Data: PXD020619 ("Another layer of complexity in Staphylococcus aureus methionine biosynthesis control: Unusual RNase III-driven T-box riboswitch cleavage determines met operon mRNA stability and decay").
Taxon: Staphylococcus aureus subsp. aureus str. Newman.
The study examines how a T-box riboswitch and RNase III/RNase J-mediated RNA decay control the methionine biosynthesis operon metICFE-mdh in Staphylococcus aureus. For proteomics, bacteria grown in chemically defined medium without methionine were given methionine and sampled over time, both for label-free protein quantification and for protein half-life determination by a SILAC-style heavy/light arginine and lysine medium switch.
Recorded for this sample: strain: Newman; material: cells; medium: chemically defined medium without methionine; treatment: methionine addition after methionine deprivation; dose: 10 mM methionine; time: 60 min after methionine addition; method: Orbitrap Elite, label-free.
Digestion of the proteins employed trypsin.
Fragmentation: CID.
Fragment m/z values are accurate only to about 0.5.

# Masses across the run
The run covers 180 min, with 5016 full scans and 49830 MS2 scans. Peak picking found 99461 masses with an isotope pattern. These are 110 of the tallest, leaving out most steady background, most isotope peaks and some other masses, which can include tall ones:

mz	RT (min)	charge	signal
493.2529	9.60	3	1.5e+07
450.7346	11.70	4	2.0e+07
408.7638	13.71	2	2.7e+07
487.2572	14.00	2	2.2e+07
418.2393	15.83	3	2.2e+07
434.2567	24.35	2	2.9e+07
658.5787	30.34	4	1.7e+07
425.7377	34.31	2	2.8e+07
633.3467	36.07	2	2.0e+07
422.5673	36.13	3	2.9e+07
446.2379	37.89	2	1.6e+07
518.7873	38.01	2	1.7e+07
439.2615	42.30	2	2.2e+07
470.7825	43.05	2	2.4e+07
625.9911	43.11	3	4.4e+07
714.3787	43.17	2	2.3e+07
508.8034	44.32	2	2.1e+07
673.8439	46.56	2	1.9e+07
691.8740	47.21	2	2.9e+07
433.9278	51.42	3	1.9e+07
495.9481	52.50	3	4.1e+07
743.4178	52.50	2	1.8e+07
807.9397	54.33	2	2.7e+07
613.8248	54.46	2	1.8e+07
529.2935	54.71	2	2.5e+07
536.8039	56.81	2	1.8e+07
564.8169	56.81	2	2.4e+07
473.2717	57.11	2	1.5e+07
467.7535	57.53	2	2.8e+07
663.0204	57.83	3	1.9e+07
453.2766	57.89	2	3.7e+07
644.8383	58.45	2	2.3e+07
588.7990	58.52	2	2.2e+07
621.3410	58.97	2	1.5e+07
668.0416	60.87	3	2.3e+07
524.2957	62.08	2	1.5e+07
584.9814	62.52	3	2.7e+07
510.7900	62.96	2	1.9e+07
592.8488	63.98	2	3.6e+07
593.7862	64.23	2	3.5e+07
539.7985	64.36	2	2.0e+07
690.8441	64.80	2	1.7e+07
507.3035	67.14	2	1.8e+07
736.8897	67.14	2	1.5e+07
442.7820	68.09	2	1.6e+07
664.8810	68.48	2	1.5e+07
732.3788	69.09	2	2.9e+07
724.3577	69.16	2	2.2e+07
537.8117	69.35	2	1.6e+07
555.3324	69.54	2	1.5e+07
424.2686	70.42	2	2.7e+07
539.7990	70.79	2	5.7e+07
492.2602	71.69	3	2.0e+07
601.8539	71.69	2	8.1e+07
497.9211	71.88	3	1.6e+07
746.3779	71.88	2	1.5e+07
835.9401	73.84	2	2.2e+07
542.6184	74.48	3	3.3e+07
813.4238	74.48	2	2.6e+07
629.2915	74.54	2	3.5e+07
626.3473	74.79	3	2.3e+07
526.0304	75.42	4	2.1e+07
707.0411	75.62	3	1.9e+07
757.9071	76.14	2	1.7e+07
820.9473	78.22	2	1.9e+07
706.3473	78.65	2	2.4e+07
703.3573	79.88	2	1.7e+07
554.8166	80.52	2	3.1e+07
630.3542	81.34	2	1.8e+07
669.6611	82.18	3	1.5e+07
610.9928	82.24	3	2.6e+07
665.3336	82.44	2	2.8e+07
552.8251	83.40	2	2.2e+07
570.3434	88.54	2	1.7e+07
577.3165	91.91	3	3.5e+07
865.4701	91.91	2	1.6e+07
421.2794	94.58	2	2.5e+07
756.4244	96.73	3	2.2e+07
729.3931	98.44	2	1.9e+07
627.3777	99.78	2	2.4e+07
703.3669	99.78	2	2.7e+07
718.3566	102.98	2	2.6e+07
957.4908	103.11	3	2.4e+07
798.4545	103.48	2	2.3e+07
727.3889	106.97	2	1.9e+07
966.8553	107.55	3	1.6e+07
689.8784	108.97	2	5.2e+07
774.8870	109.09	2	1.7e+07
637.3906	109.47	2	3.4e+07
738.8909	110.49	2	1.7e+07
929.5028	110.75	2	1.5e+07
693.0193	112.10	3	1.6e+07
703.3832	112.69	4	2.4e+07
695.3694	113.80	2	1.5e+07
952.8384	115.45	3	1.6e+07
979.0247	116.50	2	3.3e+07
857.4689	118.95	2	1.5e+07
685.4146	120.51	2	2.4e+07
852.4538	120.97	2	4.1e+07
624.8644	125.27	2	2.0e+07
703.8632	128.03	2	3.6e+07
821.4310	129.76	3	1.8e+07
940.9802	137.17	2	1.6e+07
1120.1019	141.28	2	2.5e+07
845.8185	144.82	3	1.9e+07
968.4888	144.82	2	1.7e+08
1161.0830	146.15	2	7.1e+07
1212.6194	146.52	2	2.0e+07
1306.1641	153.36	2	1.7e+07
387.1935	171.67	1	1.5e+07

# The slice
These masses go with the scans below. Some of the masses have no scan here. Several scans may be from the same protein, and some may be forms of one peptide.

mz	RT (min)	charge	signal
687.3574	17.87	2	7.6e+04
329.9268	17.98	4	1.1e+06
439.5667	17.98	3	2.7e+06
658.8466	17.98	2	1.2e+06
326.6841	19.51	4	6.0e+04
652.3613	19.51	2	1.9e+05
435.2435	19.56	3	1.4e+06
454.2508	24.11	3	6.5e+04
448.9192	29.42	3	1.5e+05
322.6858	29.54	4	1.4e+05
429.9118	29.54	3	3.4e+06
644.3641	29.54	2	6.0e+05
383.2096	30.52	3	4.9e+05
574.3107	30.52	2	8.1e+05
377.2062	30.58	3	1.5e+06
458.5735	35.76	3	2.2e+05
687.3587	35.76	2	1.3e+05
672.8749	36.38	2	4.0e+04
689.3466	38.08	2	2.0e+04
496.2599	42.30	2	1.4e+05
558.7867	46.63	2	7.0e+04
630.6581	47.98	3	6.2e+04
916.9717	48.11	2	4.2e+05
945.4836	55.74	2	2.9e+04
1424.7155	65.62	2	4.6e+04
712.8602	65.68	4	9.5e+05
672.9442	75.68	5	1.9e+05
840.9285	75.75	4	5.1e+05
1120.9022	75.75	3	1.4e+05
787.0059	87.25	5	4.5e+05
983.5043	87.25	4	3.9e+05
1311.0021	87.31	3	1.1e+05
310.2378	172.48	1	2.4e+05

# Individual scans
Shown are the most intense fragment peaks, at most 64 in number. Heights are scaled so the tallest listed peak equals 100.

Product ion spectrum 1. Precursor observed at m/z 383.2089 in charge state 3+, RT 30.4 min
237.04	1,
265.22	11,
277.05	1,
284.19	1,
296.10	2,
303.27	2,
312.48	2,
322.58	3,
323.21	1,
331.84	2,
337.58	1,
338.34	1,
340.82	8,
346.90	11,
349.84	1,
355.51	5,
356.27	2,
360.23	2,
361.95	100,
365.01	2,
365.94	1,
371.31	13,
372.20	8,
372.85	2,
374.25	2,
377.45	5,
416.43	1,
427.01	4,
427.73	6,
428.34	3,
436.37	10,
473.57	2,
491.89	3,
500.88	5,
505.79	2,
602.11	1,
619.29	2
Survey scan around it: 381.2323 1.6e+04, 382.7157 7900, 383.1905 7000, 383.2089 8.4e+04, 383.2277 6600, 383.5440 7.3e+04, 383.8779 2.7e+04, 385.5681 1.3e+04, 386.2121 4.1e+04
Match: M(+15.99)EQVDLIKR - 0.99
From: HTH-type transcriptional regulator MgrA (mgrA, P0C1S0)
Peak labels: 265.22 y4++; 436.37 y7++; 500.88 y8++

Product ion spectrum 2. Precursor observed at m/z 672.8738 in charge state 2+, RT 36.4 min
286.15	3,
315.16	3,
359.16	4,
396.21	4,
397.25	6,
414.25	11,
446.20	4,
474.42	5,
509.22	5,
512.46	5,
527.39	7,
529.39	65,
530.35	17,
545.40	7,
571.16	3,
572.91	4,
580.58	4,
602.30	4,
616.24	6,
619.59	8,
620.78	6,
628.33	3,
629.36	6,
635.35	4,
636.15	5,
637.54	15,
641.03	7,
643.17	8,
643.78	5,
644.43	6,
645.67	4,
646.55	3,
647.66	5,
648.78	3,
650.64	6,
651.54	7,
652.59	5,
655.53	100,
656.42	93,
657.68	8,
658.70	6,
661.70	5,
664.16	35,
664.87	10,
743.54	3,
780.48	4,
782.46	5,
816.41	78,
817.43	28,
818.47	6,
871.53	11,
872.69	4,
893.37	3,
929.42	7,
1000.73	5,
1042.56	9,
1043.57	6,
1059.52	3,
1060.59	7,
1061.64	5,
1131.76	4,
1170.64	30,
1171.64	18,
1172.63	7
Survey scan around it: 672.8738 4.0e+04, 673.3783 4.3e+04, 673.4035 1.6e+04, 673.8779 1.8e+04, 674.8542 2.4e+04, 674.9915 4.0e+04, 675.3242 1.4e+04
Match: (+57.02)-RMEQVDLIKR - 0.80 / RM(+57.02)EQVDLIKR - 0.05
The peaks do not settle the modification site.
From: HTH-type transcriptional regulator MgrA (mgrA, P0C1S0)
Peak labels under the best match: 286.15 y2-NH3+; 446.20 a3+; 512.46 y4-NH3+; 529.39 y4+; 530.35 y4+ iso1; 602.30 b4+; 644.43 y5+; 664.16 p-H2O++; 743.54 y6+; 816.41 b6+; 817.43 b6+ iso1; 871.53 y7+; 872.69 y7+ iso1; 929.42 b7+; 1000.73 y8+; 1042.56 b8+; 1043.57 b8+ iso1; 1131.76 y9+; 1170.64 b9+; 1171.64 b9+ iso1

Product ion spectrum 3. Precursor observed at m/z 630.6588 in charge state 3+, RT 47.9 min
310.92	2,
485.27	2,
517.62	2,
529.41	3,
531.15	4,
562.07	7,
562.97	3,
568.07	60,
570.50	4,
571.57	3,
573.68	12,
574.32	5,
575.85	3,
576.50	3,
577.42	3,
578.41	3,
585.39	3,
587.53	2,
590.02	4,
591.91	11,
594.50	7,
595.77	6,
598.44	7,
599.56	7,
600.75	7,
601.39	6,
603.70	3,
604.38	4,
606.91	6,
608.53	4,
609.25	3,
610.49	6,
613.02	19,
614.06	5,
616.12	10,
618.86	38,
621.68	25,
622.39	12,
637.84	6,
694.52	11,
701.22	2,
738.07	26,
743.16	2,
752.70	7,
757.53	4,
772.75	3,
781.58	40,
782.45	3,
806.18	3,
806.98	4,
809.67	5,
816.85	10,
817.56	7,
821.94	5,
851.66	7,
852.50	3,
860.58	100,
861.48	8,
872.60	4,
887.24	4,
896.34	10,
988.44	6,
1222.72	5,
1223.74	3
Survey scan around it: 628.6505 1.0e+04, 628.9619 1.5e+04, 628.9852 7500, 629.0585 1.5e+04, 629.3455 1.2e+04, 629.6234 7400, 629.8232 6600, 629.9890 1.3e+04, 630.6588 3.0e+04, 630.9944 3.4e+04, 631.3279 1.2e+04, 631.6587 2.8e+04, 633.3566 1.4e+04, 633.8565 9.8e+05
Match: VASASSLSQDEVK(+57.02)ELNR - 0.30 / VASASSLSQD(+57.02)EVKELNR - 0.25 / VASASSLSQDE(+57.02)VKELNR - 0.10 / VASASSLSQDEVKE(+57.02)LNR - 0.05
The peaks do not settle the modification site.
From: HTH-type transcriptional regulator MgrA (mgrA, P0C1S0), if the peptide is right
Peak labels under the best match: 485.27 b6-H2O+; 531.15 y4+; 568.07 y15-H2O+++; 591.91 y16-H2O+++; 594.50 y9++; 616.12 b7+; 637.84 y10++; 694.52 y11++; 738.07 y12++; 781.58 y13++; 816.85 y14++; 860.58 y15++; 896.34 y16++

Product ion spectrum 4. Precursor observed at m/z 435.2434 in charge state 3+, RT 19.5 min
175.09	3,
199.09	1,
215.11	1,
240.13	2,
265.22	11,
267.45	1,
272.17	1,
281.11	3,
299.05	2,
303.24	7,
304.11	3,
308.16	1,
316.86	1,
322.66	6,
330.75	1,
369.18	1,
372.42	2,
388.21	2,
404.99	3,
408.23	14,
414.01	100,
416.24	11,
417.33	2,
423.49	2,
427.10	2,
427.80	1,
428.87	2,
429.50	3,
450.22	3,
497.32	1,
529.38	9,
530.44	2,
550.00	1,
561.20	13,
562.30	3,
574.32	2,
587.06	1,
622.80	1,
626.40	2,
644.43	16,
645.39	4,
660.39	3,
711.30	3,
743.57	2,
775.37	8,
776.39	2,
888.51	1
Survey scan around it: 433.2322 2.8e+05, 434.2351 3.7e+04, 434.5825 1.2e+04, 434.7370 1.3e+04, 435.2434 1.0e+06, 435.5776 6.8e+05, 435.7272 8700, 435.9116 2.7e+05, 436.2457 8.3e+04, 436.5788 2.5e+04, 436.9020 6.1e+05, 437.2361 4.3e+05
Match: RM(+15.99)EQVDLIKR - 0.99
From: HTH-type transcriptional regulator MgrA (mgrA, P0C1S0)
Peak labels: 175.09 y1+; 265.22 y4++; 281.11 b4++; 303.24 y2+; 388.21 b6++; 416.24 y3+; 417.33 y3+ iso1; 429.50 p-H2O+++; 529.38 y4+; 530.44 y4+ iso1; 561.20 b4+; 562.30 b4+ iso1; 644.43 y5+; 645.39 y5+ iso1; 660.39 b5+; 743.57 y6+; 775.37 b6+; 776.39 b6+ iso1

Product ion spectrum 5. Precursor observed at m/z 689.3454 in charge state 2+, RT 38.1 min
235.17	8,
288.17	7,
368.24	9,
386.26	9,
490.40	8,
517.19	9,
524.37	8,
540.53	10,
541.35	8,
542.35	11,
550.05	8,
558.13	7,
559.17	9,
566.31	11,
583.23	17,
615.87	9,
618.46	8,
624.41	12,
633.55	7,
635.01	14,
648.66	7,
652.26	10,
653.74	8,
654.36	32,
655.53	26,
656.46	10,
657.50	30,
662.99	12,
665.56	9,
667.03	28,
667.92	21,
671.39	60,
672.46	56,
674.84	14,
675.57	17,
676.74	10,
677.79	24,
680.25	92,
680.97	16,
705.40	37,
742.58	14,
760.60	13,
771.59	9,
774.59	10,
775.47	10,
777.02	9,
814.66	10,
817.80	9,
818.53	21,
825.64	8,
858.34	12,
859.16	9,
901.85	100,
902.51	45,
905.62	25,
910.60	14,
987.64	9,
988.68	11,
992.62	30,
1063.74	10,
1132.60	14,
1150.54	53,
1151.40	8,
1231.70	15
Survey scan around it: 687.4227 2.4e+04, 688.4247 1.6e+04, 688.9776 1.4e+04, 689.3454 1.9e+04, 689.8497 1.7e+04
Match: (+57.02)-VASASSLSQDEVK - 0.65
From: HTH-type transcriptional regulator MgrA (mgrA, P0C1S0), if the peptide is right
Peak labels: 368.24 b4-H2O+; 386.26 b4+; 490.40 y4+; 542.35 b6-H2O+; 618.46 y5+; 680.25 p-H2O++; 705.40 y6+; 760.60 b8+; 818.53 y7+; 905.62 y8+; 992.62 y9+; 1063.74 y10+; 1132.60 b11+; 1150.54 y11+; 1151.40 y11+ iso1; 1231.70 b12+

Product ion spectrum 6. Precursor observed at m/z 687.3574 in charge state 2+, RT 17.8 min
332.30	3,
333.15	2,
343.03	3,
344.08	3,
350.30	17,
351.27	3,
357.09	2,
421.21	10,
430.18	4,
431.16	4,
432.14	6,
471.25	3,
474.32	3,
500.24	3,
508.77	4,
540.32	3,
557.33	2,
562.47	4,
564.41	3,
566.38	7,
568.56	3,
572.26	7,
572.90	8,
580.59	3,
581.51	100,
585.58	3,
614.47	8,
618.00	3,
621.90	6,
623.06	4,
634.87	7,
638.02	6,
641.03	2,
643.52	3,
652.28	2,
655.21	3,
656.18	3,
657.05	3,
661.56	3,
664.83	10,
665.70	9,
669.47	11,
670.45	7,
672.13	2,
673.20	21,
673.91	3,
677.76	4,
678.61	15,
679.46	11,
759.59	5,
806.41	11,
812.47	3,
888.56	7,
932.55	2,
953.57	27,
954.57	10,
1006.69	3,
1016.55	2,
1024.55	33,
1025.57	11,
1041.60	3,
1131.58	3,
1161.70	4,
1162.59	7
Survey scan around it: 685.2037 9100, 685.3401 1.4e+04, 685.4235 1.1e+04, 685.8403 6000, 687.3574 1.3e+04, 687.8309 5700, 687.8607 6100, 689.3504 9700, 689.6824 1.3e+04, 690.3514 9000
Match: VIHAFDETKE(+57.02)K - 0.55 / VIHAFDETK(+57.02)EK - 0.10 / VIHAFDETKEK(+57.02) - 0.10
The peaks do not settle the modification site.
From: HTH-type transcriptional regulator MgrA (mgrA, P0C1S0), if the peptide is right
Peak labels under the best match: 332.30 b3-H2O+; 350.30 b3+; 351.27 b3+ iso1; 421.21 b4+; 562.47 y4+; 581.51 y9++; 678.61 p-H2O++; 806.41 y6+; 812.47 b7+; 953.57 y7+; 954.57 y7+ iso1; 1024.55 y8+; 1025.57 y8+ iso1; 1041.60 b9+

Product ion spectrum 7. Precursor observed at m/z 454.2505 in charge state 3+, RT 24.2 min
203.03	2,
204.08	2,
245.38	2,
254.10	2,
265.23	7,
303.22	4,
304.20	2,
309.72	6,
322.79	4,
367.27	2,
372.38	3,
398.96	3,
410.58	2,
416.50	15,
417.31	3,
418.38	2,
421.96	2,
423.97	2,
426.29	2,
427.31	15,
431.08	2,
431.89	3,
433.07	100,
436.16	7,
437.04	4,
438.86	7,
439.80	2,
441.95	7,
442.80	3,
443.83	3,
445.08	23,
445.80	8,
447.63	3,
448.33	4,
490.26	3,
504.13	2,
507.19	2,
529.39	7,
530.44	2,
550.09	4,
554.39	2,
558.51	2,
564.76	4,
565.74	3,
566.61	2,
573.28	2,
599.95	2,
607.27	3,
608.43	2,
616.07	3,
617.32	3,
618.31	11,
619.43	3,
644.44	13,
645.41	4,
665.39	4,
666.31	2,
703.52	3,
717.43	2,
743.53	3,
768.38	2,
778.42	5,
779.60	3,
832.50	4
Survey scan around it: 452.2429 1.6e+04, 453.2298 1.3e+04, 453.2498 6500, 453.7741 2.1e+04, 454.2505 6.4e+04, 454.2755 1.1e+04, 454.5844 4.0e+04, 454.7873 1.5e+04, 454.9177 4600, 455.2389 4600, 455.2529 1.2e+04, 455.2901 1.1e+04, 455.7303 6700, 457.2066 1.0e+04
Relative to scan 4, the neutral mass is about 57.02 Da heavier. Recurring here: that scan's y2+, y4+, y5+ and y6+. Moved by the same mass: scan 4's b4+ to 618.31, b6+ to 832.50.
Match: (+57.02)-RM(+15.99)EQVDLIKR - 0.70 / RM(+15.99)E(+57.02)QVDLIKR - 0.15
The peaks do not settle the modification site.
From: HTH-type transcriptional regulator MgrA (mgrA, P0C1S0)
Peak labels under the best match: 303.22 y2+; 322.79 y5++; 372.38 y6++; 416.50 y3+ or b6++; 427.31 y7-H2O++; 490.26 b3+; 529.39 y4+; 530.44 y4+ iso1; 618.31 b4+; 619.43 b4+ iso1; 644.44 y5+; 645.41 y5+ iso1; 743.53 y6+; 832.50 b6+

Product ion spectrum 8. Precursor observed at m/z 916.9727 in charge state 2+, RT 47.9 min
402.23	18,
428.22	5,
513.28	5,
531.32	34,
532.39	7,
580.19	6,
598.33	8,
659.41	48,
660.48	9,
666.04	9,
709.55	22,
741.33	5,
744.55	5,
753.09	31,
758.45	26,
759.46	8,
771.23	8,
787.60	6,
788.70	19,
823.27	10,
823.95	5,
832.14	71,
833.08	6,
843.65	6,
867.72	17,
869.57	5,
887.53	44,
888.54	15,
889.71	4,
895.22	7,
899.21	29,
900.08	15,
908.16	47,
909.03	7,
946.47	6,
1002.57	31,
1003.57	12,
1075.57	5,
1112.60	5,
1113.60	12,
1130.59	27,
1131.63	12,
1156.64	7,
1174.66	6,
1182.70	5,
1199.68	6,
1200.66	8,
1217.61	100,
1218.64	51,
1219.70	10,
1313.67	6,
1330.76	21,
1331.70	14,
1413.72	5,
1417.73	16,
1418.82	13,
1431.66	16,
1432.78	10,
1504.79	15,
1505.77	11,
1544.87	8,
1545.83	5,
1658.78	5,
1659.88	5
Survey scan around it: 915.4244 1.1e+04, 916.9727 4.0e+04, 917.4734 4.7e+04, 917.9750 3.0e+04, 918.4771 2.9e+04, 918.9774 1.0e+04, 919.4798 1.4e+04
Match: VASASSLSQDEVKELNR - 0.99
From: HTH-type transcriptional regulator MgrA (mgrA, P0C1S0)
Peak labels: 402.23 y3+; 513.28 y4-H2O+; 531.32 y4+; 532.39 y4+ iso1; 598.33 b7-H2O+; 659.41 y5+; 660.48 y5+ iso1; 666.04 y11++; 709.55 y12++; 753.09 y13++; 758.45 y6+; 759.46 y6+ iso1; 788.70 y14++; 832.14 y15++; 867.72 y16++; 869.57 y7-H2O+; 887.53 y7+; 888.54 y7+ iso1; 908.16 p-H2O++; 946.47 b10+; 1002.57 y8+; 1003.57 y8+ iso1; 1075.57 b11+; 1112.60 y9-H2O+; 1113.60 y9-NH3+; 1130.59 y9+; 1131.63 y9+ iso1; 1156.64 b12-H2O+; 1174.66 b12+; 1199.68 y10-H2O+; 1200.66 y10-NH3+; 1217.61 y10+; 1218.64 y10+ iso1; 1313.67 y11-NH3+; 1330.76 y11+; 1331.70 y11+ iso1; 1413.72 b14-H2O+; 1417.73 y12+; 1418.82 y12+ iso1; 1431.66 b14+; 1432.78 b14+ iso1; 1504.79 y13+; 1505.77 y13+ iso1; 1544.87 b15+; 1545.83 b15+ iso1; 1658.78 b16+; 1659.88 b16+ iso1

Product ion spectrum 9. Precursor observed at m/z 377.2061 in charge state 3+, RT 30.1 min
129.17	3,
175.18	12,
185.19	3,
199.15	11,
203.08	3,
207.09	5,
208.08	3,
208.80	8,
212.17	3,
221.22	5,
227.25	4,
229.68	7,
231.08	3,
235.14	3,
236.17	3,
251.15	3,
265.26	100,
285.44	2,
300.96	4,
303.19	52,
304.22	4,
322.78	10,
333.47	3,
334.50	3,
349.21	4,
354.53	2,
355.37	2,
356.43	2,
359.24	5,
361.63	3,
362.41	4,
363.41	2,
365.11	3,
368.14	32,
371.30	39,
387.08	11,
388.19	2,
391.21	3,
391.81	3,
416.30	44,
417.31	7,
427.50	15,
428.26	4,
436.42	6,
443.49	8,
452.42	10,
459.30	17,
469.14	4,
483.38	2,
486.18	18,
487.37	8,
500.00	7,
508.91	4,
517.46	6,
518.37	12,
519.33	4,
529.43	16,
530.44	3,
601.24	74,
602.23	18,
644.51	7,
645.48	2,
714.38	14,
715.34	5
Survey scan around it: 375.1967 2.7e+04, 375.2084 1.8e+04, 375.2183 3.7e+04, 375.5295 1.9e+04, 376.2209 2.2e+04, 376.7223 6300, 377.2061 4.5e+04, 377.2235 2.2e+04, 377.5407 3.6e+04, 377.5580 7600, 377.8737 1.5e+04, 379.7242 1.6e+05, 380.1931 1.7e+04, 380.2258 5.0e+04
Against scan 4, this peptide measures about 174.11 Da lighter. Recurring here: scan 4's y1+, y2+, y3+, y4+, y4++ and y5+. Moved by the same mass: scan 4's b4+ to 387.08 (b3+ here), b5+ to 486.18 (b4+ here), b6+ to 601.24 (b5+ here).
Match: M(+15.99)E(-18.01)QVDLIKR - 0.65
From: HTH-type transcriptional regulator MgrA (mgrA, P0C1S0), if the peptide is right
Peak labels: 175.18 y1+; 231.08 a2+; 265.26 y4++; 303.19 y2+; 322.78 y5++; 371.30 p-H2O+++; 387.08 b3+; 388.19 b3+ iso1; 416.30 y3+; 417.31 y3+ iso1; 427.50 y7-H2O++; 436.42 y7++; 486.18 b4+; 529.43 y4+; 530.44 y4+ iso1; 601.24 b5+; 602.23 b5+ iso1; 644.51 y5+; 645.48 y5+ iso1; 714.38 b6+; 715.34 b6+ iso1

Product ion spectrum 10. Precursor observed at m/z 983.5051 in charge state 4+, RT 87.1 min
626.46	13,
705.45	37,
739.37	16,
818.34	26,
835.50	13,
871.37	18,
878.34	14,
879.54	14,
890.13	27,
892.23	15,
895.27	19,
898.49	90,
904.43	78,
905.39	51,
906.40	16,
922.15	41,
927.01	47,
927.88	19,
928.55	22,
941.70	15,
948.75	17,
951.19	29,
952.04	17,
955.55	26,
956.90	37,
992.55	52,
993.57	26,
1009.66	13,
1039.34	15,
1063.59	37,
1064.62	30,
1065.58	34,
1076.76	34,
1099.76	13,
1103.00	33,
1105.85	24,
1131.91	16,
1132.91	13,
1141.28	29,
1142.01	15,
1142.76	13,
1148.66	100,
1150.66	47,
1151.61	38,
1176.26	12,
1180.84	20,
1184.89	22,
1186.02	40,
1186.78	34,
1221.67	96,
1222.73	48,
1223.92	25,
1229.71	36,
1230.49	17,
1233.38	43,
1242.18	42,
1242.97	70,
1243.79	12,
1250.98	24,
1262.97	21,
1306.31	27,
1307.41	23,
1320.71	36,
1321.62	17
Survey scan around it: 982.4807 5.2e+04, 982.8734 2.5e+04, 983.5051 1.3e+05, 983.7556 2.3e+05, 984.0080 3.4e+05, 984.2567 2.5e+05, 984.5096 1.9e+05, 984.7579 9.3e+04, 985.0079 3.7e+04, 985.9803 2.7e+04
Match: EVFIHLTDKSETIRPELSNASDKVASASSLSQDEVK - 0.99
From: HTH-type transcriptional regulator MgrA (mgrA, P0C1S0)
Peak labels: 626.46 b5+; 705.45 y6+; 818.34 y7+; 835.50 b14++; 904.43 b24+++; 948.75 b16++; 955.55 b8+; 956.90 b26+++; 992.55 y9+; 993.57 y9+ iso1; 1009.66 y20-H2O++ or b28+++; 1063.59 y10+; 1064.62 y10+ iso1; 1103.00 y31+++; 1105.85 b19++; 1131.91 y22++; 1141.28 b20++; 1150.66 y11+; 1151.61 y11+ iso1; 1184.89 b21++; 1221.67 y12+; 1222.73 y12+ iso1; 1242.18 b22++; 1306.31 b23++; 1320.71 y13+; 1321.62 y13+ iso1

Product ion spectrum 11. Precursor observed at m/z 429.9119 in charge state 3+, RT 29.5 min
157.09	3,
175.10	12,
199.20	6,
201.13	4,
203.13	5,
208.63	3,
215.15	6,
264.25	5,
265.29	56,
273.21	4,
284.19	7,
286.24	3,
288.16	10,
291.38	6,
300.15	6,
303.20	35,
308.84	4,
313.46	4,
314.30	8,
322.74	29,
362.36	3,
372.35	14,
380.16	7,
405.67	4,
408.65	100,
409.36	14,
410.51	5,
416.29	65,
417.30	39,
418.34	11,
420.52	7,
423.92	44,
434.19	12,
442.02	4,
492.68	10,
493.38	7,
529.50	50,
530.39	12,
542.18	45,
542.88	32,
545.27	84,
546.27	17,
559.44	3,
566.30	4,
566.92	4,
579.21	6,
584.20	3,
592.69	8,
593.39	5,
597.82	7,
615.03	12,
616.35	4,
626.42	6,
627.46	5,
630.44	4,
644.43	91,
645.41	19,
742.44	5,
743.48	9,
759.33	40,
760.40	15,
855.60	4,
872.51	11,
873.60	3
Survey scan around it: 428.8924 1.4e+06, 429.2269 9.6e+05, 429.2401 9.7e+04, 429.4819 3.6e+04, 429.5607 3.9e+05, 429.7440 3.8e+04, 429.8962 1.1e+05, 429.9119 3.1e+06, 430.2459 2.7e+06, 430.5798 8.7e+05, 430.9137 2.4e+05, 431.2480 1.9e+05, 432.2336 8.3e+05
Compared with scan 4, the neutral mass is about 15.99 Da lighter. Shared peaks include scan 4's y1+, y2+, y3+, y4+, y4++, y5+ and y6+. Shifted by that mass, divided by the ion's charge: scan 4's b4+ to 545.27, b4++ to 273.21, b6+ to 759.33, b6++ to 380.16.
Match: RMEQVDLIKR - 0.99
From: HTH-type transcriptional regulator MgrA (mgrA, P0C1S0)
Peak labels: 157.09 y1-H2O+; 175.10 y1+; 265.29 y4++; 273.21 b4++; 286.24 y2-NH3+; 288.16 b2+; 303.20 y2+; 322.74 y5++ or b5++; 372.35 y6++; 380.16 b6++; 416.29 y3+; 423.92 p-H2O+++; 493.38 b8++; 529.50 y4+; 530.39 y4+ iso1; 545.27 b4+; 546.27 b4+ iso1; 566.30 y9++; 644.43 y5+; 645.41 y5+ iso1; 743.48 y6+; 759.33 b6+; 760.40 b6+ iso1; 872.51 b7+; 873.60 b7+ iso1

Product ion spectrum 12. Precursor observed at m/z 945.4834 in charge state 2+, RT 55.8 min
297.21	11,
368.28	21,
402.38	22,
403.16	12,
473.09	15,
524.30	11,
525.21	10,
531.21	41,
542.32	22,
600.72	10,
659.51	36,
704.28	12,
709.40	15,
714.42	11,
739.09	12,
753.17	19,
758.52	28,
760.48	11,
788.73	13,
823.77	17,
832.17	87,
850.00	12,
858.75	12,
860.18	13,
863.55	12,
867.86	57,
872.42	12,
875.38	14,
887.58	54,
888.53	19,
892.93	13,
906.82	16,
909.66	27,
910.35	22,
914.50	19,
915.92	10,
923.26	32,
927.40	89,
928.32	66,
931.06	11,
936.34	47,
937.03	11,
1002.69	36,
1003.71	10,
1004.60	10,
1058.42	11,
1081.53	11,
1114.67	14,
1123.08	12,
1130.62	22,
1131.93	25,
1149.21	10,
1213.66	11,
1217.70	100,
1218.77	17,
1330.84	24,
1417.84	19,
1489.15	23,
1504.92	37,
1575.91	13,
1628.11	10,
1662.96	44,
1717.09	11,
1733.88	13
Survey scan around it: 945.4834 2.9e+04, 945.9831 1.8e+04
Relative to scan 8, the neutral mass is about 57.02 Da heavier. The peaks in common include scan 8's y11+, y12+, y12++, y13+, y13++, y14++, y15++ and y16++.
Match: (+57.02)-VASASSLSQDEVKELNR - 0.90
From: HTH-type transcriptional regulator MgrA (mgrA, P0C1S0)
Peak labels: 297.21 b3-H2O+; 368.28 b4-H2O+; 402.38 y3+; 531.21 y4+; 542.32 b6-H2O+; 659.51 y5+; 709.40 y12++; 753.17 y13++; 758.52 y6+; 760.48 b8+; 788.73 y14++; 832.17 y15++; 858.75 b16++ or y16-H2O++; 867.86 y16++; 887.58 y7+; 936.34 p-H2O++; 1002.69 y8+; 1003.71 y8+ iso1; 1114.67 b11-H2O+; 1130.62 y9+; 1213.66 b12-H2O+; 1217.70 y10+; 1218.77 y10+ iso1; 1330.84 y11+; 1417.84 y12+; 1504.92 y13+; 1575.91 y14+; 1662.96 y15+; 1733.88 y16+

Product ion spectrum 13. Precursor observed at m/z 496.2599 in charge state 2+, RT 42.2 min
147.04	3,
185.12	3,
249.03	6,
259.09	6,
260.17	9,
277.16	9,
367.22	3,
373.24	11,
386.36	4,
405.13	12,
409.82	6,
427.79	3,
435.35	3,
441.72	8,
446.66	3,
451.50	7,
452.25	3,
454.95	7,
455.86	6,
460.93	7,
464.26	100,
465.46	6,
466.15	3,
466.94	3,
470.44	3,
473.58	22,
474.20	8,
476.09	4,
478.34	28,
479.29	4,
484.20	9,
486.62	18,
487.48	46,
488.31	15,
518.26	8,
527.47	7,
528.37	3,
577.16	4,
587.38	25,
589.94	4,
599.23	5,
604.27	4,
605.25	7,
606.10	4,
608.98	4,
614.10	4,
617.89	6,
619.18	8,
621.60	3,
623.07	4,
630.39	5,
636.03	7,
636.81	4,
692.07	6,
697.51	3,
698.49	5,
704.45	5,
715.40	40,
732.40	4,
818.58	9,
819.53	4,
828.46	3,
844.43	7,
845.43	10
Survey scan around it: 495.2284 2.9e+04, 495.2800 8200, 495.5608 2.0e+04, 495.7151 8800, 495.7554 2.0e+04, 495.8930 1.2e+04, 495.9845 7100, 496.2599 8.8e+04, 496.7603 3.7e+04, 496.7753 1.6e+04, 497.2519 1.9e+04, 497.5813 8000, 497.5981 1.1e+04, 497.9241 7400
Match: M(+15.99)EQVDLIK - 0.99
From: HTH-type transcriptional regulator MgrA (mgrA, P0C1S0)
Peak labels: 147.04 y1+; 249.03 a2+; 259.09 b2-H2O+; 260.17 y2+; 277.16 b2+; 373.24 y3+; 405.13 b3+; 487.48 p-H2O++; 488.31 y4+; 587.38 y5+; 619.18 b5+; 715.40 y6+; 732.40 b6+; 828.46 b7-NH3+; 844.43 y7+; 845.43 b7+

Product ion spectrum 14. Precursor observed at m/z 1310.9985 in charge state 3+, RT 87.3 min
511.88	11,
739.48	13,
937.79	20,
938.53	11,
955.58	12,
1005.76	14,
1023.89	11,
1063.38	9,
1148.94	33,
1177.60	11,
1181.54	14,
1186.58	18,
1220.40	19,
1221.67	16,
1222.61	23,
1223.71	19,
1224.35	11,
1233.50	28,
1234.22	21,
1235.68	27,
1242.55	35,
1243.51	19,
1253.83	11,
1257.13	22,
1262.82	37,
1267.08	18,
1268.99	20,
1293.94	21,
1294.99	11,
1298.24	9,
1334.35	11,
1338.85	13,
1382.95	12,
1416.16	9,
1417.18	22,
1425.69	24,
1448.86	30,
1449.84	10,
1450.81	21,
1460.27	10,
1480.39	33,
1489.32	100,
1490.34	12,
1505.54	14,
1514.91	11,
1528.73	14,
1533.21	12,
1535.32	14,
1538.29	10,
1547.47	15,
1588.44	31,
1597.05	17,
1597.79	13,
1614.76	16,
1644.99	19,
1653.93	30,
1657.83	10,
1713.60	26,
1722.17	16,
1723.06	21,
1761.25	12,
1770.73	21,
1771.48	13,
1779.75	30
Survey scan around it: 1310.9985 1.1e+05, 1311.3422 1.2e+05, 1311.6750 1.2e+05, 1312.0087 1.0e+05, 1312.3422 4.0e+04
The same neutral mass as scan 10, at another charge and at about the same time. The peaks in common include scan 10's b8+, b22++, y10+ and y12+.
Match: EVFIHLTDKSETIRPELSNASDKVASASSLSQDEVK - 0.60
From: HTH-type transcriptional regulator MgrA (mgrA, P0C1S0), if the peptide is right
Peak labels: 739.48 b6+; 955.58 b8+; 1063.38 y10+; 1221.67 y12+; 1242.55 b22++; 1425.69 b26-H2O++; 1448.86 y14+; 1449.84 y14+ iso1; 1597.05 y30++; 1657.83 b31++; 1722.17 y32++

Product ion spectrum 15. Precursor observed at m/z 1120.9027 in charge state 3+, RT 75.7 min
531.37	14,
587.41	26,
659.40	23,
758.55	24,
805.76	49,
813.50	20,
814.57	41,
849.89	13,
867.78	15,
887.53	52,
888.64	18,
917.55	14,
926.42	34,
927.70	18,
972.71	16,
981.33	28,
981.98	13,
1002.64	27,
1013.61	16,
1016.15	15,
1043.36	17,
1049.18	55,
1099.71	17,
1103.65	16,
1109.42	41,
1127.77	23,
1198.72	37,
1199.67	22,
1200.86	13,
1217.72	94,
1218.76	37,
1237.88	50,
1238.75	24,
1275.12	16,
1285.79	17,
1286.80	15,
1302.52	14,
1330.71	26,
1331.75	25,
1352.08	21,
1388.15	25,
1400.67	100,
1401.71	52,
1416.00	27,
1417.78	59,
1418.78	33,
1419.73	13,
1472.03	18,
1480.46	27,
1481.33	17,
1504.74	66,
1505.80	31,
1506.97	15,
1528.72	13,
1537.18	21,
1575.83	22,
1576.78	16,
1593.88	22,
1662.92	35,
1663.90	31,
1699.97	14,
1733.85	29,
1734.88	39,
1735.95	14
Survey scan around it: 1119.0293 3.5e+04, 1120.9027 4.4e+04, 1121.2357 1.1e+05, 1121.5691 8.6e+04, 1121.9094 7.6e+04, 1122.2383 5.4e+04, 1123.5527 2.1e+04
Against scan 12, the neutral mass is about 1470.73 Da heavier. Recurring here: scan 12's y10+, y11+, y12+, y13+, y14+, y15+, y16+ and y16++.
Match: SETIRPELSNASDKVASASSLSQDEVKELNR - 0.99
From: HTH-type transcriptional regulator MgrA (mgrA, P0C1S0)
Peak labels: 531.37 y4+; 587.41 b5+; 659.40 y5+; 758.55 y6+; 813.50 b7+; 814.57 b15++; 849.89 b16++; 867.78 y16++; 887.53 y7+; 888.64 y7+ iso1; 926.42 b8+; 972.71 b19++; 981.33 y18++; 1002.64 y8+; 1013.61 b9+; 1016.15 b20++; 1049.18 y29+++; 1127.77 b10+; 1198.72 b11+; 1199.67 b11+ iso1; 1217.72 y10+; 1218.76 y10+ iso1; 1237.88 b24++; 1275.12 y24++; 1285.79 b12+; 1286.80 b12+ iso1; 1302.52 b25++; 1330.71 y11+; 1331.75 y11+ iso1; 1352.08 b26++; 1388.15 y26++; 1400.67 b13+; 1401.71 b13+ iso1; 1416.00 b27++; 1417.78 y12+; 1418.78 y12+ iso1; 1480.46 b28++; 1504.74 y13+; 1505.80 y13+ iso1; 1528.72 b14+; 1537.18 b29++; 1575.83 y14+; 1576.78 y14+ iso1; 1593.88 b30++; 1662.92 y15+; 1663.90 y15+ iso1; 1733.85 y16+; 1734.88 y16+ iso1

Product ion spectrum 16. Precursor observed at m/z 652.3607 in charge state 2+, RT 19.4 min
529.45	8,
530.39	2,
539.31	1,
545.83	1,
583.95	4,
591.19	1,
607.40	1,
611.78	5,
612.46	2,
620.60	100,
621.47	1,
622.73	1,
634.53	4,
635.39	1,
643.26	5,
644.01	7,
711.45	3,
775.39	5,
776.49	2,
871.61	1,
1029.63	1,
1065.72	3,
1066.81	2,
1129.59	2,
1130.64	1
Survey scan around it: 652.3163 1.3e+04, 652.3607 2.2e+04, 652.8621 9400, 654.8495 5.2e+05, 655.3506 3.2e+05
Match: RM(+15.99)EQVDLIKR - 0.90
From: HTH-type transcriptional regulator MgrA (mgrA, P0C1S0)
Peak labels: 529.45 y4+; 530.39 y4+ iso1; 775.39 b6+; 776.49 b6+ iso1

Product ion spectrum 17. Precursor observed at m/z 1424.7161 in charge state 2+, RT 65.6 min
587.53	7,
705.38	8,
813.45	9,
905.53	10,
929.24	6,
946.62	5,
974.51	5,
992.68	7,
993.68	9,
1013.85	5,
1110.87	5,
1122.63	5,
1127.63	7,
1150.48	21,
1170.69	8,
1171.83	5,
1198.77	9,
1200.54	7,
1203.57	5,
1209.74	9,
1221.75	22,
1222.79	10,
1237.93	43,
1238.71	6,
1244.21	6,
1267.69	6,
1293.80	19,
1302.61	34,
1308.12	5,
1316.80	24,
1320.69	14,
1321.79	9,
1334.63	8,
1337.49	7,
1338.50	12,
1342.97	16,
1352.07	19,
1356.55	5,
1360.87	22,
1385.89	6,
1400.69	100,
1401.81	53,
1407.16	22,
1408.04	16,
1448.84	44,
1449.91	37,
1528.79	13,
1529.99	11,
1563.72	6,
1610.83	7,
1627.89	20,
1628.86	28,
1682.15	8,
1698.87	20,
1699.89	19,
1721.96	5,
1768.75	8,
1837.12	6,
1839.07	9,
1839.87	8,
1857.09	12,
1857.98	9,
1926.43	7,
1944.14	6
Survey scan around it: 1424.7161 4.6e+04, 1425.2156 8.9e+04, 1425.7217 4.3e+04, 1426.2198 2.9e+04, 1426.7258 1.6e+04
Relative to scan 15, this peptide measures about 512.27 Da lighter. Recurring here: that scan's b5+, b7+, b10+, b11+, b13+, b14+ and b24++. Shifted by that mass: that scan's y10+ to 705.38 (y6+ here), y12+ to 905.53 (y8+ here), y13+ to 992.68 (y9+ here), y15+ to 1150.48 (y11+ here), y16+ to 1221.75 (y12+ here).
Match: SETIRPELSNASDKVASASSLSQDEVK - 0.99
From: HTH-type transcriptional regulator MgrA (mgrA, P0C1S0)
Peak labels: 587.53 b5+; 705.38 y6+; 813.45 b7+; 905.53 y8+; 974.51 y9-H2O+; 992.68 y9+; 1122.63 y22-H2O++; 1127.63 b10+; 1150.48 y11+; 1170.69 a11+; 1198.77 b11+; 1203.57 y12-H2O+; 1209.74 y23++; 1221.75 y12+; 1222.79 y12+ iso1; 1237.93 b24++; 1267.69 b12-H2O+; 1302.61 b25++ or y13-H2O+; 1316.80 y25++; 1320.69 y13+; 1321.79 y13+ iso1; 1400.69 b13+; 1401.81 b13+ iso1; 1448.84 y14+; 1449.91 y14+ iso1; 1528.79 b14+; 1529.99 b14+ iso1; 1563.72 y15+; 1610.83 b15-NH3+; 1627.89 b15+; 1698.87 b16+; 1699.89 b16+ iso1; 1721.96 y17+; 1839.07 b18-H2O+; 1857.09 b18+; 1857.98 b18+ iso1; 1944.14 b19+

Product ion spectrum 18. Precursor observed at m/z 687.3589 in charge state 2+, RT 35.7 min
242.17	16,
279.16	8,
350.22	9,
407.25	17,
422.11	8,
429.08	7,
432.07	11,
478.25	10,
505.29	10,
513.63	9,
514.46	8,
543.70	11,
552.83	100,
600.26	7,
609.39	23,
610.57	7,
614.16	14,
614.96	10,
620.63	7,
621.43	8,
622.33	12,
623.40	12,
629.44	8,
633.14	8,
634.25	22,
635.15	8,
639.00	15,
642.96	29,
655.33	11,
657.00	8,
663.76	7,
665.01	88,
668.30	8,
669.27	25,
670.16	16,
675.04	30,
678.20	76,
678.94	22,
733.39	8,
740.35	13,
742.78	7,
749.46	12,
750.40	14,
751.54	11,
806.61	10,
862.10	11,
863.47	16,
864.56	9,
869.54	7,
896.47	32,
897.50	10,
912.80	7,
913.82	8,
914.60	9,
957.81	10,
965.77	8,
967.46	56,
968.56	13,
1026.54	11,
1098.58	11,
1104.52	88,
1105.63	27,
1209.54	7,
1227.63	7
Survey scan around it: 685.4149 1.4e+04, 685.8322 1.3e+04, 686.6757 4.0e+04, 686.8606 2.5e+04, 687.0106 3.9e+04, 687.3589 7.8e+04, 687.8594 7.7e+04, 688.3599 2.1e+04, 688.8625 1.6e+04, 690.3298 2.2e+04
Match: (+57.02)-VIHAFDETKEK - 0.85
From: HTH-type transcriptional regulator MgrA (mgrA, P0C1S0)
Peak labels: 242.17 a2+; 407.25 b3+; 478.25 b4+; 505.29 y4+; 552.83 y9++; 600.26 y10-H2O++; 609.39 y10++; 634.25 y5+; 635.15 y5+ iso1; 678.20 p-H2O++; 740.35 b6+; 749.46 y6+; 869.54 b7+; 896.47 y7+; 897.50 y7+ iso1; 967.46 y8+; 968.56 y8+ iso1; 1098.58 b9+; 1104.52 y9+; 1105.63 y9+ iso1; 1209.54 b10-H2O+; 1227.63 b10+

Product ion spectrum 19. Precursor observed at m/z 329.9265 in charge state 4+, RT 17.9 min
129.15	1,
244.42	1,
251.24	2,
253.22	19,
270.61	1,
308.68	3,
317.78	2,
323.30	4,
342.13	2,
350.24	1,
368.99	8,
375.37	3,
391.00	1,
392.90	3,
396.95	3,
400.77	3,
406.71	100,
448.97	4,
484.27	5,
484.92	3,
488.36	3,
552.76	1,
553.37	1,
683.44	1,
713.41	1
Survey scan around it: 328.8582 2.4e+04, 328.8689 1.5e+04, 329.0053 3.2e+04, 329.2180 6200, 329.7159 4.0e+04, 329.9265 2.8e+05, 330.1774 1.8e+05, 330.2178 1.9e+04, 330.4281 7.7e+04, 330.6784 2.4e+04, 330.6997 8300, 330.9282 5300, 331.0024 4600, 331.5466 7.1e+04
Match: VIHAFDETKEK - 0.99
From: HTH-type transcriptional regulator MgrA (mgrA, P0C1S0)
Peak labels: 253.22 y4++; 308.68 y5-H2O++; 323.30 y8+++; 368.99 y9+++; 375.37 y6++; 406.71 b7++ or y10+++; 484.27 y8++; 488.36 y4-NH3+

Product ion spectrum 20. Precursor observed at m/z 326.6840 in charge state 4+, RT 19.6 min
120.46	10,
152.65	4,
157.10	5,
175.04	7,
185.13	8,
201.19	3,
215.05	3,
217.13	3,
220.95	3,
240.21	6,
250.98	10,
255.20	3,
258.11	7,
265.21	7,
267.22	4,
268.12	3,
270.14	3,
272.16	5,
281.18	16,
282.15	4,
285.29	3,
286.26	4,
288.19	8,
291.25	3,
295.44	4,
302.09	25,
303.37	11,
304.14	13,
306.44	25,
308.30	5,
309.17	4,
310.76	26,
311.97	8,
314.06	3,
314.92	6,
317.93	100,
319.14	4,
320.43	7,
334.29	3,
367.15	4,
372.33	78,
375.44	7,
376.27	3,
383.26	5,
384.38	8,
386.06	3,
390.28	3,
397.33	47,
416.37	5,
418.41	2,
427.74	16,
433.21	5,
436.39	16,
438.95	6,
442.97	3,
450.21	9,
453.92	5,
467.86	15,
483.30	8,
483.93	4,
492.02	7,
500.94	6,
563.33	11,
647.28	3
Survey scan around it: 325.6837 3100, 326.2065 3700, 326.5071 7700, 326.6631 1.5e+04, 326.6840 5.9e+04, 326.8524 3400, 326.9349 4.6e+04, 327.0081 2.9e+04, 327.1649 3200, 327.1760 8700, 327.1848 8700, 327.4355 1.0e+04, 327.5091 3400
Same neutral mass as scan 4, in a different charge state and at about the same time. Shared peaks include scan 4's b4++, y1+, y2+ and y3+.
Match: RM(+15.99)EQVDLIKR - 0.99
From: HTH-type transcriptional regulator MgrA (mgrA, P0C1S0)
Peak labels: 175.04 y1+; 281.18 b4++; 303.37 y2+; 304.14 b2+; 372.33 y6++; 416.37 y3+; 433.21 b3+

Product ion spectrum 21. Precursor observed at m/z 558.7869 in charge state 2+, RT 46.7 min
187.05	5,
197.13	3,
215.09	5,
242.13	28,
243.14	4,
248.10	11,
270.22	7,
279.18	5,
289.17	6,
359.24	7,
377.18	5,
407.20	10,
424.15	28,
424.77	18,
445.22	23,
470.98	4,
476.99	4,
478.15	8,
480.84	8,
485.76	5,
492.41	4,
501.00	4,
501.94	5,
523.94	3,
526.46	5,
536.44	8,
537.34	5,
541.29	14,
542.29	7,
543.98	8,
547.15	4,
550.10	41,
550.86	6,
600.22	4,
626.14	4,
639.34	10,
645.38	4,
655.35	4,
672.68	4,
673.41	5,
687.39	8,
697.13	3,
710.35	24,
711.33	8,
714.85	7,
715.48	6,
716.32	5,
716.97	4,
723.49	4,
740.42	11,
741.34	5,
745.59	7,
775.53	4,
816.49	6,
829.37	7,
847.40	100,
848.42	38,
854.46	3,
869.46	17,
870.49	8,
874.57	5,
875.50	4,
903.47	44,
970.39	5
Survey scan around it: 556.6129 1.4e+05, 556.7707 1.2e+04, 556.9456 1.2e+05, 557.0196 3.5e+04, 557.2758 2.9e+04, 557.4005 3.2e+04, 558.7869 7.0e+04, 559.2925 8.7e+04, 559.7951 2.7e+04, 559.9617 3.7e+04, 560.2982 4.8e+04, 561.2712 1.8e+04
Relative to scan 18, this peptide measures about 257.14 Da lighter. Recurring here: that scan's b3+, b6+ and b7+. Moved by the same mass: scan 18's b10+ to 970.39 (b8+ here), y4+ to 248.10 (y2+ here), y5+ to 377.18 (y3+ here), y7+ to 639.34 (y5+ here), y8+ to 710.35 (y6+ here).
Match: (+57.02)-VIHAFDETK - 0.80
From: HTH-type transcriptional regulator MgrA (mgrA, P0C1S0), if the peptide is right
Peak labels: 242.13 a2+; 248.10 y2+; 270.22 b2+; 359.24 y3-H2O+; 377.18 y3+; 407.20 b3+; 424.15 y7++; 480.84 y8++; 550.10 p-H2O++; 639.34 y5+; 710.35 y6+; 711.33 y6+ iso1; 740.42 b6+; 741.34 b6+ iso1; 829.37 y7-H2O+; 847.40 y7+; 848.42 y7+ iso1; 869.46 b7+; 870.49 b7+ iso1; 970.39 b8+

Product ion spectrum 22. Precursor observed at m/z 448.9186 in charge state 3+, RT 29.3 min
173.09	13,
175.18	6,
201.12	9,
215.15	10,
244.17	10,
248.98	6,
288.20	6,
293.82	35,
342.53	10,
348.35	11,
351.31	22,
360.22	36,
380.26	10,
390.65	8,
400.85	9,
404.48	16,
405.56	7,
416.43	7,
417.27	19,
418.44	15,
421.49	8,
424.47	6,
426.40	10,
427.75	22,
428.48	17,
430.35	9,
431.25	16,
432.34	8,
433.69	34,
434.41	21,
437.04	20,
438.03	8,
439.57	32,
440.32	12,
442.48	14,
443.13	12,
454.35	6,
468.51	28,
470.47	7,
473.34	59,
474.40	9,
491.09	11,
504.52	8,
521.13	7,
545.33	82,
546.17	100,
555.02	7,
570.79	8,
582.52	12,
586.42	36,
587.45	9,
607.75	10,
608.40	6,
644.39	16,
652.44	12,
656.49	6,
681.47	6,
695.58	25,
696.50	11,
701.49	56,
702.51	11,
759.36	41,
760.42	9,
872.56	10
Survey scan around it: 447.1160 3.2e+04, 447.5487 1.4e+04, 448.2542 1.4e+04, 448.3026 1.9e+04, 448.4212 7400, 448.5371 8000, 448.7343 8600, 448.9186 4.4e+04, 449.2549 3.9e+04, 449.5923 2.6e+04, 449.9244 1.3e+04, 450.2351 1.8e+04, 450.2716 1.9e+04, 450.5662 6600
Compared with scan 11, the neutral mass is about 57.02 Da heavier. Shared peaks include scan 11's b2+, b4+, b6+, b6++, b7+ and y1+. Moved by the same mass, divided by the ion's charge: scan 11's y2+ to 360.22, y3+ to 473.34, y4+ to 586.42, y4++ to 293.82, y5+ to 701.49.
Match: RMEQVDLIK(+57.02)R - 0.90
From: HTH-type transcriptional regulator MgrA (mgrA, P0C1S0)
Peak labels: 175.18 y1+; 288.20 b2+; 293.82 y4++; 351.31 y5++; 360.22 y2+; 380.26 b6++; 400.85 y6++; 417.27 b3+; 427.75 b7-H2O++; 437.04 b7++; 443.13 p-H2O+++; 473.34 y3+; 474.40 y3+ iso1; 545.33 b4+; 586.42 y4+; 587.45 y4+ iso1; 644.39 b5+; 701.49 y5+; 702.51 y5+ iso1; 759.36 b6+; 760.42 b6+ iso1; 872.56 b7+

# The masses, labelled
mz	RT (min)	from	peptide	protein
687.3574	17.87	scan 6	VIHAFDETKE(+57.02)K (uncertain)	mgrA, if the peptide is right
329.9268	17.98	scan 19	VIHAFDETKEK	mgrA
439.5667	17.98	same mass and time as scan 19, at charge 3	VIHAFDETKEK	mgrA
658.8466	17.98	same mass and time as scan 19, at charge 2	VIHAFDETKEK	mgrA
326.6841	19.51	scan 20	RM(+15.99)EQVDLIKR	mgrA
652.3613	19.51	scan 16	RM(+15.99)EQVDLIKR	mgrA
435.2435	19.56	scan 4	RM(+15.99)EQVDLIKR	mgrA
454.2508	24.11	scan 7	(+57.02)-RM(+15.99)EQVDLIKR (site uncertain)	mgrA
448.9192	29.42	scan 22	RMEQVDLIK(+57.02)R	mgrA
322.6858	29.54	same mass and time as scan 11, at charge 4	RMEQVDLIKR	mgrA
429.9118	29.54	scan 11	RMEQVDLIKR	mgrA
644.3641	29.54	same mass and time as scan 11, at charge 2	RMEQVDLIKR	mgrA
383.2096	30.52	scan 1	M(+15.99)EQVDLIKR	mgrA
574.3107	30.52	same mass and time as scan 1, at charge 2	M(+15.99)EQVDLIKR	mgrA
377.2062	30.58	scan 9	M(+15.99)E(-18.01)QVDLIKR (uncertain)	mgrA, if the peptide is right
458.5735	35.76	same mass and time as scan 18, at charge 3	(+57.02)-VIHAFDETKEK	mgrA
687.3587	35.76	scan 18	(+57.02)-VIHAFDETKEK	mgrA
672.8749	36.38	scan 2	(+57.02)-RMEQVDLIKR (site uncertain)	mgrA
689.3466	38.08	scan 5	(+57.02)-VASASSLSQDEVK (uncertain)	mgrA, if the peptide is right
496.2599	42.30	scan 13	M(+15.99)EQVDLIK	mgrA
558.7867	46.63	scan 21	(+57.02)-VIHAFDETK (uncertain)	mgrA, if the peptide is right
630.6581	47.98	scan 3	VASASSLSQDEVK(+57.02)ELNR (only a guess)	mgrA, if the peptide is right
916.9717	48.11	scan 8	VASASSLSQDEVKELNR	mgrA
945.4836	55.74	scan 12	(+57.02)-VASASSLSQDEVKELNR	mgrA
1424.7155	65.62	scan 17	SETIRPELSNASDKVASASSLSQDEVK	mgrA
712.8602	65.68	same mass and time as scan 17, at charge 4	SETIRPELSNASDKVASASSLSQDEVK	mgrA
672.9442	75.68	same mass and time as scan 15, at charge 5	SETIRPELSNASDKVASASSLSQDEVKELNR	mgrA
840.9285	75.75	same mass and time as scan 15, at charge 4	SETIRPELSNASDKVASASSLSQDEVKELNR	mgrA
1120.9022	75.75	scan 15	SETIRPELSNASDKVASASSLSQDEVKELNR	mgrA
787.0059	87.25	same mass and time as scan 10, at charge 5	EVFIHLTDKSETIRPELSNASDKVASASSLSQDEVK	mgrA
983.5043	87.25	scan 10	EVFIHLTDKSETIRPELSNASDKVASASSLSQDEVK	mgrA
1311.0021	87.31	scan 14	EVFIHLTDKSETIRPELSNASDKVASASSLSQDEVK (uncertain)	mgrA, if the peptide is right
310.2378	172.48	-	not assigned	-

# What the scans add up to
- Scans 1, 2, 4, 7, 8, 10, 11, 12, 13, 15, 16, 17, 18, 19, 20 and 22: 8 peptides of HTH-type transcriptional regulator MgrA (mgrA, P0C1S0). These scans cover residues 75-84, 93-132 and 137-147 of its 147 residues. Scans 3, 5, 6, 9, 14 and 21 may belong here too.